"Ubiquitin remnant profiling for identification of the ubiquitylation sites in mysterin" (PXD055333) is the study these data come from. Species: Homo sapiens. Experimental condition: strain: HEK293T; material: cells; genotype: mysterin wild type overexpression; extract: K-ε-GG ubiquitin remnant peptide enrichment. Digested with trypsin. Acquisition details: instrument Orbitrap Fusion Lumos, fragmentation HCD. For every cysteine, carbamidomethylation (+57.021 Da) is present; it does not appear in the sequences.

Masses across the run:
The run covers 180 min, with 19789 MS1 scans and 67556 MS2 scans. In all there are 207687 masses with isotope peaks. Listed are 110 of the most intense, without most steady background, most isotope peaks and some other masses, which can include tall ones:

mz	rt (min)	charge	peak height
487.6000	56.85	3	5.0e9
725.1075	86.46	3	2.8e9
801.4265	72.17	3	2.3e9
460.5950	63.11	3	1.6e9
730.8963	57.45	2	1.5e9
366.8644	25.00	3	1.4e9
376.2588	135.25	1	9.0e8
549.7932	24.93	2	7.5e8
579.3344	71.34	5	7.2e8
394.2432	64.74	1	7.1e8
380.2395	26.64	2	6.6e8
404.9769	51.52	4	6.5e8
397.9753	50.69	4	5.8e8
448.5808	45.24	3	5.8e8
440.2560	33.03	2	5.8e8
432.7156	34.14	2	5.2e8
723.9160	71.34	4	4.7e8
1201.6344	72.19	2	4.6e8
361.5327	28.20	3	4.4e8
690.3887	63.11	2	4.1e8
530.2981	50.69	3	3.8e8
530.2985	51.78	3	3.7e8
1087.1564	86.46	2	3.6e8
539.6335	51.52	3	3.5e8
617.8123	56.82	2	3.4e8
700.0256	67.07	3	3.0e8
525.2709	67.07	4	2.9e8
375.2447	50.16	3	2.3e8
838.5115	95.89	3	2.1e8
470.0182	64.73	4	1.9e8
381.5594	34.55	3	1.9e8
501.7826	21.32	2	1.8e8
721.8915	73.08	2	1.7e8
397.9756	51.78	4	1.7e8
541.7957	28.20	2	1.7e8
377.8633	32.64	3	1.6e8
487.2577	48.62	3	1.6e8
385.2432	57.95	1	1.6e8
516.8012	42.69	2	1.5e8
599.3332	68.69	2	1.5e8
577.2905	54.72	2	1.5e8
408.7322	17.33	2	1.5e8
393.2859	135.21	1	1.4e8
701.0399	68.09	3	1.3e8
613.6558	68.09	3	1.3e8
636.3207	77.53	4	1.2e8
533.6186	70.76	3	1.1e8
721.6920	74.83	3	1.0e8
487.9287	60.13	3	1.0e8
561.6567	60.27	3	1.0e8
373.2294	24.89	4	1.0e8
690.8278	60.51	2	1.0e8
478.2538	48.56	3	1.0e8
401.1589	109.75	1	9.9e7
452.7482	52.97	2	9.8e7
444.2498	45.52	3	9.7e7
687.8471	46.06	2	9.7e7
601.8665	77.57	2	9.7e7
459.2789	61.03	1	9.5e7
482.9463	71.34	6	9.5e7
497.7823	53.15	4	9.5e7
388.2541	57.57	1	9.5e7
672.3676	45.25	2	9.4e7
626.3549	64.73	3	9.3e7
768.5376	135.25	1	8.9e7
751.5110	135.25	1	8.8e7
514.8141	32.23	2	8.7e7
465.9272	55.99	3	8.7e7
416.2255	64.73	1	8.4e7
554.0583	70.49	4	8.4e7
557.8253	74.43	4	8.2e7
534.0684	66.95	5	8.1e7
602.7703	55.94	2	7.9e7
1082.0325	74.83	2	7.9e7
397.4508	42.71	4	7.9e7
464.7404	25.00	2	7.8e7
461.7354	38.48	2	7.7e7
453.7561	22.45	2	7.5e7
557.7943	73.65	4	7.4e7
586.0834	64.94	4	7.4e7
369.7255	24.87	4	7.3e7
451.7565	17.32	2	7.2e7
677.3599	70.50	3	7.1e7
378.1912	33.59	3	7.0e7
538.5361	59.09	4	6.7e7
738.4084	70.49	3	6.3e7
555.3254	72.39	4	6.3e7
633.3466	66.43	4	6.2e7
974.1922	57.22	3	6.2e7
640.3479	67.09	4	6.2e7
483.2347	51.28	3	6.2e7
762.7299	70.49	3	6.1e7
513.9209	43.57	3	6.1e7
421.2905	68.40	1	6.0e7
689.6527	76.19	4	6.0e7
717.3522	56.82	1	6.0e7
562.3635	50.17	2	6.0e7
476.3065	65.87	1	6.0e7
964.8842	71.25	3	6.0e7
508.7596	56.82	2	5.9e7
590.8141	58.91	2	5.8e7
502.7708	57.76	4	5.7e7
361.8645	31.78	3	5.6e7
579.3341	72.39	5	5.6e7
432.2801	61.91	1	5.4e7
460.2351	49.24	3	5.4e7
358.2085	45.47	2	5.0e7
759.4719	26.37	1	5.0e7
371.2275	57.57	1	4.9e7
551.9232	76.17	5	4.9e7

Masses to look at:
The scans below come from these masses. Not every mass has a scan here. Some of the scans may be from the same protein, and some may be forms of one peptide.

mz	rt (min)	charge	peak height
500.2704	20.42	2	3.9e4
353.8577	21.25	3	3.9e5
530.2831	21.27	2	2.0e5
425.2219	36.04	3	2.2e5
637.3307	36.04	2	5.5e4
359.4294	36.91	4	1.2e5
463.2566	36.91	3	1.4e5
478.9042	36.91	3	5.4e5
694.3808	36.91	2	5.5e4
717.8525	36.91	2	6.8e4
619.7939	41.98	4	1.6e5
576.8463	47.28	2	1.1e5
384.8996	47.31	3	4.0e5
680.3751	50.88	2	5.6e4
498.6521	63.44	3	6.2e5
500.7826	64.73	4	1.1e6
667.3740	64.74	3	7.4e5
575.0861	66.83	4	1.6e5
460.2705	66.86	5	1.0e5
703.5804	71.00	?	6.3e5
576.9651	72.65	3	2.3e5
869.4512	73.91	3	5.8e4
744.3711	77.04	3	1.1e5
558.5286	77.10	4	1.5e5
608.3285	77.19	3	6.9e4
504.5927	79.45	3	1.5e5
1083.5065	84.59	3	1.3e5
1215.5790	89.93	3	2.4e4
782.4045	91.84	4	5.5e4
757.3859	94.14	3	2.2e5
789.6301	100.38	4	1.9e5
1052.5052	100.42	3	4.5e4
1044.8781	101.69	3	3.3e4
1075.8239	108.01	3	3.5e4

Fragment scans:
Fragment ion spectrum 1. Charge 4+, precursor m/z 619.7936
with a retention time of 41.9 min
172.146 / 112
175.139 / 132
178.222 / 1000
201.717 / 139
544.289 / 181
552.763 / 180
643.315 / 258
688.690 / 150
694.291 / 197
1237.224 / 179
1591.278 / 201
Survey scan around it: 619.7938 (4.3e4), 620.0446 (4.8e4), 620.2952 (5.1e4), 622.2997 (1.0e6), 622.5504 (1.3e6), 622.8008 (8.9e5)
Peak annotations: 694.291 y6; 552.763 y9^2; 643.315 b13^2
Suggested sequence: GKSDPYHATSGALSPAK[GG]DCGSQK
Estimated confidence: 60%
Protein: Gap junction alpha-1 protein (GJA1, P17302), if the peptide is right

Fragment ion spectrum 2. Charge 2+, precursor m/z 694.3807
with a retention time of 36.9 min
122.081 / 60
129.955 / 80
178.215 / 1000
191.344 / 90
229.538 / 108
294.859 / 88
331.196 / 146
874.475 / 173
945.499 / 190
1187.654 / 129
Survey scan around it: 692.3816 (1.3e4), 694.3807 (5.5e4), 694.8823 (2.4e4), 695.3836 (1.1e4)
Peak annotations: 331.196 y3; 874.475 y10; 945.499 y11; 1187.654 y12
Suggested sequence: VTK[GG]AGGSAALSPSK
Estimated confidence: 90%
Protein: Histone H1.10 (H1-10, Q92522)

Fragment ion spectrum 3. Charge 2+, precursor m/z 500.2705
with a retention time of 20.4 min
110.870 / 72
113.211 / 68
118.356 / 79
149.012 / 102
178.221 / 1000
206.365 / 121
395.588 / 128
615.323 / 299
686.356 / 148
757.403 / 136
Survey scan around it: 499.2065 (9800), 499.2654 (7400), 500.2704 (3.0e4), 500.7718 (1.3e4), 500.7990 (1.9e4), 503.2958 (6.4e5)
Peak annotations: 615.323 y7; 686.356 y8; 757.403 y9
Suggested sequence: K[GG]AAPGAAGSR
Estimated confidence: 90%
Protein: Histone H1.10 (H1-10, Q92522)

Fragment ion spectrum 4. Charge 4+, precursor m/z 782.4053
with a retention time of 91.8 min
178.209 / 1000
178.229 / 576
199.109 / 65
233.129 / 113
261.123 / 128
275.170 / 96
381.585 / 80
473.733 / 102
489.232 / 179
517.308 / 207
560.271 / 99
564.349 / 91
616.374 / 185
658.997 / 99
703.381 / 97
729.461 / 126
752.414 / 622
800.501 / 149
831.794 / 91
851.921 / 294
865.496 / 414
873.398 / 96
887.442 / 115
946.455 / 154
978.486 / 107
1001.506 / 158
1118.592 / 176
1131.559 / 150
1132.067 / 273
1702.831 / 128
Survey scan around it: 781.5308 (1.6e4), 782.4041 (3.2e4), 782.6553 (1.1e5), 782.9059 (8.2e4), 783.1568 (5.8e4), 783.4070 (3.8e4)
Peak annotations: 275.170 y3; 517.308 y4; 616.374 y5; 729.461 y6; 800.501 y7; 1118.592 y10; 1702.831 y16; 851.921 y16^2; 887.442 y17^2; 1001.506 y19^2; 1131.559 y21^2; 564.349 b5; 752.414 b7; 865.496 b8; 233.129 internal PY-28; 261.123 internal PY; 489.232 internal PYLD; 560.271 internal PYLDA; 1132.067 y21^2+i
Suggested sequence: HLLSLMGIPYLDAPSEAEASCAALVK[GG]AGK
Estimated confidence: 90%
Protein: Flap endonuclease 1 (FEN1, P39748)

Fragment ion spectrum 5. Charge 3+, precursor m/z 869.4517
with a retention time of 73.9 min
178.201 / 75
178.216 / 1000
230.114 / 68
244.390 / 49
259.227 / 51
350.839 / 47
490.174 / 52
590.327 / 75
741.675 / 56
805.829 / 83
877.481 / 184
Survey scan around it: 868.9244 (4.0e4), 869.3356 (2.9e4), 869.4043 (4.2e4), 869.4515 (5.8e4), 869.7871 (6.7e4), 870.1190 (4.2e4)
Peak annotations: 590.327 y6; 877.481 y9; 230.114 b2
Suggested sequence: TQETLSQAGQK[GG]TSAALSTVGSAISR
Estimated confidence: 60%
Protein: Tumor protein D54 (TPD52L2, O43399), if the peptide is right

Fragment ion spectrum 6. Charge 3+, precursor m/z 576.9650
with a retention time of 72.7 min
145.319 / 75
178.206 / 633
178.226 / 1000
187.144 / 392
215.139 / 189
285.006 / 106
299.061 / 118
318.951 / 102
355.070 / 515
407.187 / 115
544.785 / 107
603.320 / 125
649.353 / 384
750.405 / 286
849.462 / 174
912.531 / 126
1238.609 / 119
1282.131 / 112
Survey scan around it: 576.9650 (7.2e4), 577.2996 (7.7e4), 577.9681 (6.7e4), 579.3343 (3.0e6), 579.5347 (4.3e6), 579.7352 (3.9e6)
Peak annotations: 649.353 y7; 750.405 y8; 849.462 y9
Suggested sequence: LDDFFK[GG]VTGSLSSAK
Estimated confidence: 60%
Protein: Flap endonuclease 1 (FEN1, P39748), if the peptide is right

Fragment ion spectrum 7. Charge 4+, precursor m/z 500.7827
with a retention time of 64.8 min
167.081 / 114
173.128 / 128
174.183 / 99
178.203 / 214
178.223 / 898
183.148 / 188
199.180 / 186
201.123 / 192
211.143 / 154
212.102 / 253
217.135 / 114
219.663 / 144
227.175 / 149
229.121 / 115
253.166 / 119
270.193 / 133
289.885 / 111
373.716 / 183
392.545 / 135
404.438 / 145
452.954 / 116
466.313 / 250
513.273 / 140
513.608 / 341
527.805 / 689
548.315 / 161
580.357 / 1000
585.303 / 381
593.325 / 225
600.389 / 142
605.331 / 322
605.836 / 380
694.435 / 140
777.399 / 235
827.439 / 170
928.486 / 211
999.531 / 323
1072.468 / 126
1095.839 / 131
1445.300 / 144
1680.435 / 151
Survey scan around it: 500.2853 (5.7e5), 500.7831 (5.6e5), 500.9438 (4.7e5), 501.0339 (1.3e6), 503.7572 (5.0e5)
Peak annotations: 585.303 y5; 827.439 y6; 928.486 y7; 999.531 y8; 605.331 y10^2; 270.193 b2; 466.313 b4; 580.357 b5; 253.166 b2-17; 527.805 b10-18^2; 605.836 y10^2+i
Suggested sequence: LRPVNPNPLATK[GG]GSFFK
Estimated confidence: 99%
Protein: RNA-binding protein FXR2 (FXR2, P51116)

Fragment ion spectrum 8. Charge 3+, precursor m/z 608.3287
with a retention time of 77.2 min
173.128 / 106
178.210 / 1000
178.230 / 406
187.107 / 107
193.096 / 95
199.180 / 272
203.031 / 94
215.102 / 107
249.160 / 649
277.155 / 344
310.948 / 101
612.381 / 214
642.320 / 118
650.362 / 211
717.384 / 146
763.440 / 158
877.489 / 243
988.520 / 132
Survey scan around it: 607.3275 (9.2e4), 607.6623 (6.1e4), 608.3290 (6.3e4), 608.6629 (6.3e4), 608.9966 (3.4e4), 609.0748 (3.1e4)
Peak annotations: 650.362 y4; 763.440 y5; 877.489 y6; 277.155 b2; 988.520 y7-17; 249.160 a2
Suggested sequence: YLILDEAQNIK[GG]NFK
Estimated confidence: 90%
Protein: Helicase SRCAP (SRCAP, Q6ZRS2)

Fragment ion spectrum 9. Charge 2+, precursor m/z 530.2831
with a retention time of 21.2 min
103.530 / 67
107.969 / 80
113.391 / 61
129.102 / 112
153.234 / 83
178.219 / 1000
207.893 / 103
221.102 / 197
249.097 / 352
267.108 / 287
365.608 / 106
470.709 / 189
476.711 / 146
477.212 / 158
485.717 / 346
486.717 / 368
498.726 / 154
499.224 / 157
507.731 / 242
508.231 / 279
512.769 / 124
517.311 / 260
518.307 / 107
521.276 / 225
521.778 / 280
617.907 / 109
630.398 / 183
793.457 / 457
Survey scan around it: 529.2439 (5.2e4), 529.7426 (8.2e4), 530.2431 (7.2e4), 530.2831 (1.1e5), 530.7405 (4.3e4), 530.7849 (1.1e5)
Peak annotations: 517.311 y3; 630.398 y4; 793.457 y5; 267.108 b2; 129.102 y1-18; 249.097 b2-18; 521.276 p-18^2; 521.778 p-17^2
Suggested sequence: EHYLK[GG]QK
Estimated confidence: 85%
Close rivals: EHYLKQK[GG] [10%]
These differ only in where the modification sits.
Protein: Cilia- and flagella-associated protein 36 (CFAP36, Q96G28)

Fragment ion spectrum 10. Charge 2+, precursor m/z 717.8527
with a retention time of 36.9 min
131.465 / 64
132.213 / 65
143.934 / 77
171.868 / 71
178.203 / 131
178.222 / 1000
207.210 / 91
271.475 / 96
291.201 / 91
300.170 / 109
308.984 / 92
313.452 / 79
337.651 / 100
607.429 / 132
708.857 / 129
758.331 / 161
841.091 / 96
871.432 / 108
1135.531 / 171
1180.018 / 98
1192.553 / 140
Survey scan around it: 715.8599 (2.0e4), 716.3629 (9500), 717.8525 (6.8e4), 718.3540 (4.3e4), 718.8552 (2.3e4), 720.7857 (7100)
Peak annotations: 758.331 y6; 871.432 y7; 1135.531 y9; 1192.553 y10; 300.170 b2; 708.857 p-18^2
Suggested sequence: K[GG]GTYLTDETHR
Estimated confidence: 90%
Protein: Membrane cofactor protein (CD46, P15529)

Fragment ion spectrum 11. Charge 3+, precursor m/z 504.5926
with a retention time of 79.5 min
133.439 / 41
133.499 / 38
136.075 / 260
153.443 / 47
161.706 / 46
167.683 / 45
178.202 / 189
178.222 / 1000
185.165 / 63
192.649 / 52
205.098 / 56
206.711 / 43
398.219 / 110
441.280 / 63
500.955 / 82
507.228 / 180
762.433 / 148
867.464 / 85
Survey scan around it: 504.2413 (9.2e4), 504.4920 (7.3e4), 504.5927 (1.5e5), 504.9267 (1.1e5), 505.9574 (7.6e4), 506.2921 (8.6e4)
Peak annotations: -
Suggested sequence: unknown

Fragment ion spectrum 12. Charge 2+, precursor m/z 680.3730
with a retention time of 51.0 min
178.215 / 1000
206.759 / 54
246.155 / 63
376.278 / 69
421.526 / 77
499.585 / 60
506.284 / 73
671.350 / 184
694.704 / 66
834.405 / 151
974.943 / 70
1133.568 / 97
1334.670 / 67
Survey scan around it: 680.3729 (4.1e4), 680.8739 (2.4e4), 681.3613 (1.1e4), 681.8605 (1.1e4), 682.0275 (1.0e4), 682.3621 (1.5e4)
Peak annotations: 246.155 y2; 671.350 y6; 834.405 y7; 1133.568 y9
Suggested sequence: LLGK[GG]YPNVDAR
Estimated confidence: 90%
Protein: Ceramide glucosyltransferase (UGCG, Q16739)

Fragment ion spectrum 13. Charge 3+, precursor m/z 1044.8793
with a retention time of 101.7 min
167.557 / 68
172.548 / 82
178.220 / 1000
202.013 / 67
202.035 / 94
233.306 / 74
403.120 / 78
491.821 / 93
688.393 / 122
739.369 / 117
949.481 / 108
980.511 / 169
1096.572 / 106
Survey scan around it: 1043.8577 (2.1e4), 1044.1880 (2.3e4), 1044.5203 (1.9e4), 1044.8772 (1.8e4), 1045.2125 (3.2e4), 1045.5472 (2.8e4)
Peak annotations: 949.481 y7; 1096.572 y8; 739.369 b7; 980.511 b9
Suggested sequence: THTSQAILQPVLAAEDFTIFK[GG]AMMVQK
Estimated confidence: 55%
Protein: Cilia- and flagella-associated protein 36 (CFAP36, Q96G28), if the peptide is right

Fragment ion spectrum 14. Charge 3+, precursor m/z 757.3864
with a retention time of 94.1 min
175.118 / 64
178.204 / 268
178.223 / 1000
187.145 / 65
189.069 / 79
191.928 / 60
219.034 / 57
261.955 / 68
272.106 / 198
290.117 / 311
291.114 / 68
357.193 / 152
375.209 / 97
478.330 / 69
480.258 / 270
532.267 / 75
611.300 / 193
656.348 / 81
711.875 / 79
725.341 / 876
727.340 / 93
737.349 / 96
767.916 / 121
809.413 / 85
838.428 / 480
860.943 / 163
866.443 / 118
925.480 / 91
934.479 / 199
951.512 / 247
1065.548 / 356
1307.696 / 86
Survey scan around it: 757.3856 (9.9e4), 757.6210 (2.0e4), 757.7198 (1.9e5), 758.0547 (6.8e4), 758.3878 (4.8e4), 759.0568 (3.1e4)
Peak annotations: 175.118 y1; 480.258 y4; 611.300 y5; 725.341 y6; 838.428 y7; 951.512 y8; 1065.548 y9; 1307.696 y10; 767.916 y12^2; 860.943 y14^2; 934.479 y15^2; 189.069 b2; 290.117 b3; 925.480 y15-18^2; 272.106 b3-18; 532.267 b5-18
Suggested sequence: MGTLFGELNK[GG]NLINMGFTR
Estimated confidence: 99%
Protein: Uncharacterized protein FAM241A (FAM241A, Q8N8J7)

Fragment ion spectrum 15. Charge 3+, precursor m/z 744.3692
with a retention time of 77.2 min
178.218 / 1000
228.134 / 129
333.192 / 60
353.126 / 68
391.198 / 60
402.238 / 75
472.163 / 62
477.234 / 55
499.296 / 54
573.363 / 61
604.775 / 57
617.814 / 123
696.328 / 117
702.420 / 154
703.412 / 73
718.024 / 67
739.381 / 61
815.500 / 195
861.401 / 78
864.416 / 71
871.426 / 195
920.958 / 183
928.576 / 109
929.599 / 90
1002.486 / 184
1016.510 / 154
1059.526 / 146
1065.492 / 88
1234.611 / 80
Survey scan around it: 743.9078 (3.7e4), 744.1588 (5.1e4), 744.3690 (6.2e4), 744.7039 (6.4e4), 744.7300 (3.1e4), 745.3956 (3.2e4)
Peak annotations: 333.192 y2; 871.426 y12^2; 920.958 y13^2; 1002.486 y14^2; 1059.526 y15^2; 228.134 b2; 391.198 b3
Suggested sequence: LNYVK[GG]EELHQLQCEWK
Estimated confidence: 90%
Protein: Midasin (MDN1, Q9NU22)

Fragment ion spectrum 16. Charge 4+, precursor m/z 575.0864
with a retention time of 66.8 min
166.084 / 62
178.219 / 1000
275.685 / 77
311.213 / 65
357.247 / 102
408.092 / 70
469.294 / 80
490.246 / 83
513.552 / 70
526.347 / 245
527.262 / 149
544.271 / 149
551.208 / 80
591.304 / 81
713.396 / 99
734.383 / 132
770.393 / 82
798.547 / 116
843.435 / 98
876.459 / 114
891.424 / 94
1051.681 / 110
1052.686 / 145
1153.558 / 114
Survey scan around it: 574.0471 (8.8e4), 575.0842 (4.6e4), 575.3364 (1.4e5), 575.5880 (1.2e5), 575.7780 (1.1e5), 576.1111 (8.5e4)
Peak annotations: 357.247 y3; 798.547 y7; 1051.681 y10; 526.347 y10^2; 544.271 b5; 891.424 b8; 1052.686 y10+i
Suggested sequence: ATDKQPYSK[GG]LPGVSLLKPLK
Estimated confidence: 85%
Protein: Ceramide glucosyltransferase (UGCG, Q16739)

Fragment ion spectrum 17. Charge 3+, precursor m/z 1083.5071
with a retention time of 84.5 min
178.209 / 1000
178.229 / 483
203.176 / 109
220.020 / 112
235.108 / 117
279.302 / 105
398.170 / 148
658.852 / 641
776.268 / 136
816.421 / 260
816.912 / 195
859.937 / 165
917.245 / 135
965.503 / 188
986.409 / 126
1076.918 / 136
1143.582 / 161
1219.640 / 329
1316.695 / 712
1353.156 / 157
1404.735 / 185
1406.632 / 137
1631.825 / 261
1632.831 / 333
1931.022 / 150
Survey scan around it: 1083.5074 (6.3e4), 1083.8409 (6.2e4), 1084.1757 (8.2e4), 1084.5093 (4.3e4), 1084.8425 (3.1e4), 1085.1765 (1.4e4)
Peak annotations: 1219.640 y10; 1316.695 y11; 658.852 y11^2; 1631.825 y14; 816.421 y14^2; 859.937 y15^2; 235.108 b2; 398.170 b3; 1632.831 y14+i
Suggested sequence: YAYFN[Deamidated]GCSSPTAPLSPMSPPGYK[GG]LVTGDR
Estimated confidence: 60%
Protein: Gap junction alpha-1 protein (GJA1, P17302), if the peptide is right

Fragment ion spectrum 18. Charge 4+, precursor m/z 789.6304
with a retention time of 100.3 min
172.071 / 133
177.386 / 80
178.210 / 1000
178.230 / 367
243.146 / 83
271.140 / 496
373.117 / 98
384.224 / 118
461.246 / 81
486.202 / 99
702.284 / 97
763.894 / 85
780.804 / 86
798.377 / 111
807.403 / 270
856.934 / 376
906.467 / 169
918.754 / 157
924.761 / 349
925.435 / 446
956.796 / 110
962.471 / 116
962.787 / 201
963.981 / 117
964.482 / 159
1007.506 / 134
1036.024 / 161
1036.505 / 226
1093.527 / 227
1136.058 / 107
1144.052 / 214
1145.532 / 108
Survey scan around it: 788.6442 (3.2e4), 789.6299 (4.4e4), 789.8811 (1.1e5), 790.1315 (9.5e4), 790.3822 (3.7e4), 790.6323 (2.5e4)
Peak annotations: 763.894 y11^2; 807.403 y12^2; 856.934 y13^2; 906.467 y14^2; 963.981 y15^2; 1007.506 y16^2; 1036.024 y17^2; 1093.527 y18^2; 1144.052 y19^2; 924.761 y23^3; 962.471 y24^3; 172.071 b2; 271.140 b3; 384.224 b4; 243.146 a3; 373.117 internal PDC; 486.202 internal LPDC; 964.482 y15^2+i
Suggested sequence: NGVLPDCLTDGSDVVSDLEHEEMK[GG]ILR
Estimated confidence: 90%
Protein: Cilia- and flagella-associated protein 36 (CFAP36, Q96G28)

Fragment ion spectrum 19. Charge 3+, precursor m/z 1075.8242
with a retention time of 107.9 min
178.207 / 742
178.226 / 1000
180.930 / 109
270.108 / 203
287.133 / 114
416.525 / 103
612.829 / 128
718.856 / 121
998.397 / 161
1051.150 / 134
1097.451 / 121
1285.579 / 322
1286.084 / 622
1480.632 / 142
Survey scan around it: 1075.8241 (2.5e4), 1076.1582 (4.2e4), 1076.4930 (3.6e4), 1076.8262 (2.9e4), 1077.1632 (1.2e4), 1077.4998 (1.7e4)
Peak annotations: 998.397 y8; 1097.451 y9; 1285.579 y20^2; 270.108 b3; 1286.084 y20^2+i
Suggested sequence: GPDWSIPILDFVEQK[GG]CEVFDDEEESK
Estimated confidence: 60%
Protein: Cilia- and flagella-associated protein 36 (CFAP36, Q96G28), if the peptide is right

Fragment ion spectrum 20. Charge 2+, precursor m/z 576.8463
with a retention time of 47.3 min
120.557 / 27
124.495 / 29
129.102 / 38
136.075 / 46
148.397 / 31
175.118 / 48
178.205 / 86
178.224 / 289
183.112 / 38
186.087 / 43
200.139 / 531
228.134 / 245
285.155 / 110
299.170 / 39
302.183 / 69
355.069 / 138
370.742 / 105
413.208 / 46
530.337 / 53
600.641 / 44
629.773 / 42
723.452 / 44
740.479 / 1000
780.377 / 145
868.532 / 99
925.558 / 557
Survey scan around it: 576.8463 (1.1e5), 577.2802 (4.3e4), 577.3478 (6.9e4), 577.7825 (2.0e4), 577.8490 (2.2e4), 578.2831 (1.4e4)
Peak annotations: 175.118 y1; 530.337 y3; 740.479 y5; 370.742 y5^2; 868.532 y6; 925.558 y7; 228.134 b2; 285.155 b3; 413.208 b4; 723.452 y5-17; 200.139 a2; 186.087 internal GQ; 299.170 internal LGQ
Suggested sequence: NLGQPIK[GG]IR
Estimated confidence: 99%
Protein: Heat shock 70 kDa protein 4 (HSPA4, P34932)

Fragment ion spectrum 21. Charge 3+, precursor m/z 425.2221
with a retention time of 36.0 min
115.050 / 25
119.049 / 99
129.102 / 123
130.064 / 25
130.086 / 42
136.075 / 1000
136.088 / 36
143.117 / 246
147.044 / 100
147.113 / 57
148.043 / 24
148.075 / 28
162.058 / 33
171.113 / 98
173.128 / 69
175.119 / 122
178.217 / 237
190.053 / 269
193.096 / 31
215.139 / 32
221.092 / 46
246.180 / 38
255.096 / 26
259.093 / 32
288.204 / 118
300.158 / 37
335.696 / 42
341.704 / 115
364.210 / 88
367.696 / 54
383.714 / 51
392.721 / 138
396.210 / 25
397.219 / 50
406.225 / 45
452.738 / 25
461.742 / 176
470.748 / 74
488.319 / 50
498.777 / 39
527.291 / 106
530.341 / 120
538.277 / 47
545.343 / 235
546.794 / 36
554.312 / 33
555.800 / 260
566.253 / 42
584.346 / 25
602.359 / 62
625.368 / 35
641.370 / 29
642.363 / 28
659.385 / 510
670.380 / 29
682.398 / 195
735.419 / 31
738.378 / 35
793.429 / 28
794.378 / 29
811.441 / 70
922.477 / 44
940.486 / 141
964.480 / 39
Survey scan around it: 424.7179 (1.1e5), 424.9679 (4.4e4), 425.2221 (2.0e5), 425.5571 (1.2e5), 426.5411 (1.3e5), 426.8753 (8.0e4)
Peak annotations: 147.113 y1; 246.180 y2; 488.319 y3; 545.343 y4; 682.398 y5; 341.704 y5^2; 811.441 y6; 406.225 y6^2; 940.486 y7; 470.748 y7^2; 527.291 y8^2; 555.800 y9^2; 221.092 b2; 129.102 y1-18; 130.086 y1-17; 793.429 y6-18; 397.219 y6-18^2; 922.477 y7-18; 461.742 y7-18^2; 546.794 y9-18^2; 193.096 a2; 143.117 internal GI-28; 171.113 internal GI; 259.093 internal EE; 300.158 internal GIE; 136.075 imm(Y)
Suggested sequence: YGIEEHGK[GG]VK
Estimated confidence: 99%
Protein: Gap junction alpha-1 protein (GJA1, P17302)

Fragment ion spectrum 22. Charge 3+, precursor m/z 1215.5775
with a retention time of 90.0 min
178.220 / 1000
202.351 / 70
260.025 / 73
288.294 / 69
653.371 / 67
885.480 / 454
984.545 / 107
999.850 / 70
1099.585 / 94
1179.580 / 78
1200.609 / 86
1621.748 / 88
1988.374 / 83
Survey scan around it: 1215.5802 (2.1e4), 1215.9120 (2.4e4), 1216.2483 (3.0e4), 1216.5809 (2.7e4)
Peak annotations: 885.480 y9; 984.545 y10; 1099.585 y11; 1200.609 y12
Suggested sequence: [Acetyl]-MDSAGQDINLNSPNK[GG]GLLSDSMTDVPVDTGVAAR
Estimated confidence: 60%
Protein: Tumor protein D54 (TPD52L2, O43399), if the peptide is right

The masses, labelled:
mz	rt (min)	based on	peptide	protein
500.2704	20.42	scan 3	K[GG]AAPGAAGSR	H1-10
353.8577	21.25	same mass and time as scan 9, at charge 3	EHYLK[GG]QK (site uncertain)	CFAP36
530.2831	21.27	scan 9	EHYLK[GG]QK (site uncertain)	CFAP36
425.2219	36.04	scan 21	YGIEEHGK[GG]VK	GJA1
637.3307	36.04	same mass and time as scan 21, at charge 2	YGIEEHGK[GG]VK	GJA1
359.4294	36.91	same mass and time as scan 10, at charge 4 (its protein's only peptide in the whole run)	K[GG]GTYLTDETHR	CD46 (rests on one peptide)
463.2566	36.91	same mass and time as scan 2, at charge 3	VTK[GG]AGGSAALSPSK	H1-10
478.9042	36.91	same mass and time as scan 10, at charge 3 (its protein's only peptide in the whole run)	K[GG]GTYLTDETHR	CD46 (rests on one peptide)
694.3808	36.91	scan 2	VTK[GG]AGGSAALSPSK	H1-10
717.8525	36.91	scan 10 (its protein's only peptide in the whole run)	K[GG]GTYLTDETHR	CD46 (rests on one peptide)
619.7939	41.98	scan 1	GKSDPYHATSGALSPAK[GG]DCGSQK (uncertain)	GJA1, if the peptide is right
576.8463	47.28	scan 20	NLGQPIK[GG]IR	HSPA4
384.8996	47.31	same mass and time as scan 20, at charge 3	NLGQPIK[GG]IR	HSPA4
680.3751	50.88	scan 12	LLGK[GG]YPNVDAR	UGCG
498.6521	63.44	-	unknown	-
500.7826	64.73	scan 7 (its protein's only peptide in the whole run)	LRPVNPNPLATK[GG]GSFFK	FXR2 (rests on one peptide)
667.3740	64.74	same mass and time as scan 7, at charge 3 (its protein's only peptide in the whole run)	LRPVNPNPLATK[GG]GSFFK	FXR2 (rests on one peptide)
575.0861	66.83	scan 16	ATDKQPYSK[GG]LPGVSLLKPLK	UGCG
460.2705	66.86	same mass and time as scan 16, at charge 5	ATDKQPYSK[GG]LPGVSLLKPLK	UGCG
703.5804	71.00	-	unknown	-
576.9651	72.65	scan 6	LDDFFK[GG]VTGSLSSAK (uncertain)	FEN1, if the peptide is right
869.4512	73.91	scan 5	TQETLSQAGQK[GG]TSAALSTVGSAISR (uncertain)	TPD52L2, if the peptide is right
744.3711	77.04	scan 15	LNYVK[GG]EELHQLQCEWK	MDN1
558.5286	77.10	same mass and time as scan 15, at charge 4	LNYVK[GG]EELHQLQCEWK	MDN1
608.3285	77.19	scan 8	YLILDEAQNIK[GG]NFK	SRCAP
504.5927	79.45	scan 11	unknown	-
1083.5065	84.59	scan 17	YAYFN[Deamidated]GCSSPTAPLSPMSPPGYK[GG]LVTGDR (uncertain)	GJA1, if the peptide is right
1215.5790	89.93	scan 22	[Acetyl]-MDSAGQDINLNSPNK[GG]GLLSDSMTDVPVDTGVAAR (uncertain)	TPD52L2, if the peptide is right
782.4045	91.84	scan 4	HLLSLMGIPYLDAPSEAEASCAALVK[GG]AGK	FEN1
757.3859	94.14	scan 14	MGTLFGELNK[GG]NLINMGFTR	FAM241A
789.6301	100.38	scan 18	NGVLPDCLTDGSDVVSDLEHEEMK[GG]ILR	CFAP36
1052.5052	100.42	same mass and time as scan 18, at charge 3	NGVLPDCLTDGSDVVSDLEHEEMK[GG]ILR	CFAP36
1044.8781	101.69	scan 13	THTSQAILQPVLAAEDFTIFK[GG]AMMVQK (uncertain)	CFAP36, if the peptide is right
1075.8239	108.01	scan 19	GPDWSIPILDFVEQK[GG]CEVFDDEEESK (uncertain)	CFAP36, if the peptide is right

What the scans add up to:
- Scans 2 and 3: 2 peptides of Histone H1.10 (H1-10, Q92522). These scans cover residues 21-34 and 146-155 of its 213 residues.
- Scans 9 and 18: 2 peptides of Cilia- and flagella-associated protein 36 (CFAP36, Q96G28). These scans cover residues 132-158 and 273-279 of its 342 residues. Scans 13 and 19 may belong here too.
- Scans 12 and 16: 2 peptides of Ceramide glucosyltransferase (UGCG, Q16739). These scans cover residues 41-60 and 101-111 of its 394 residues.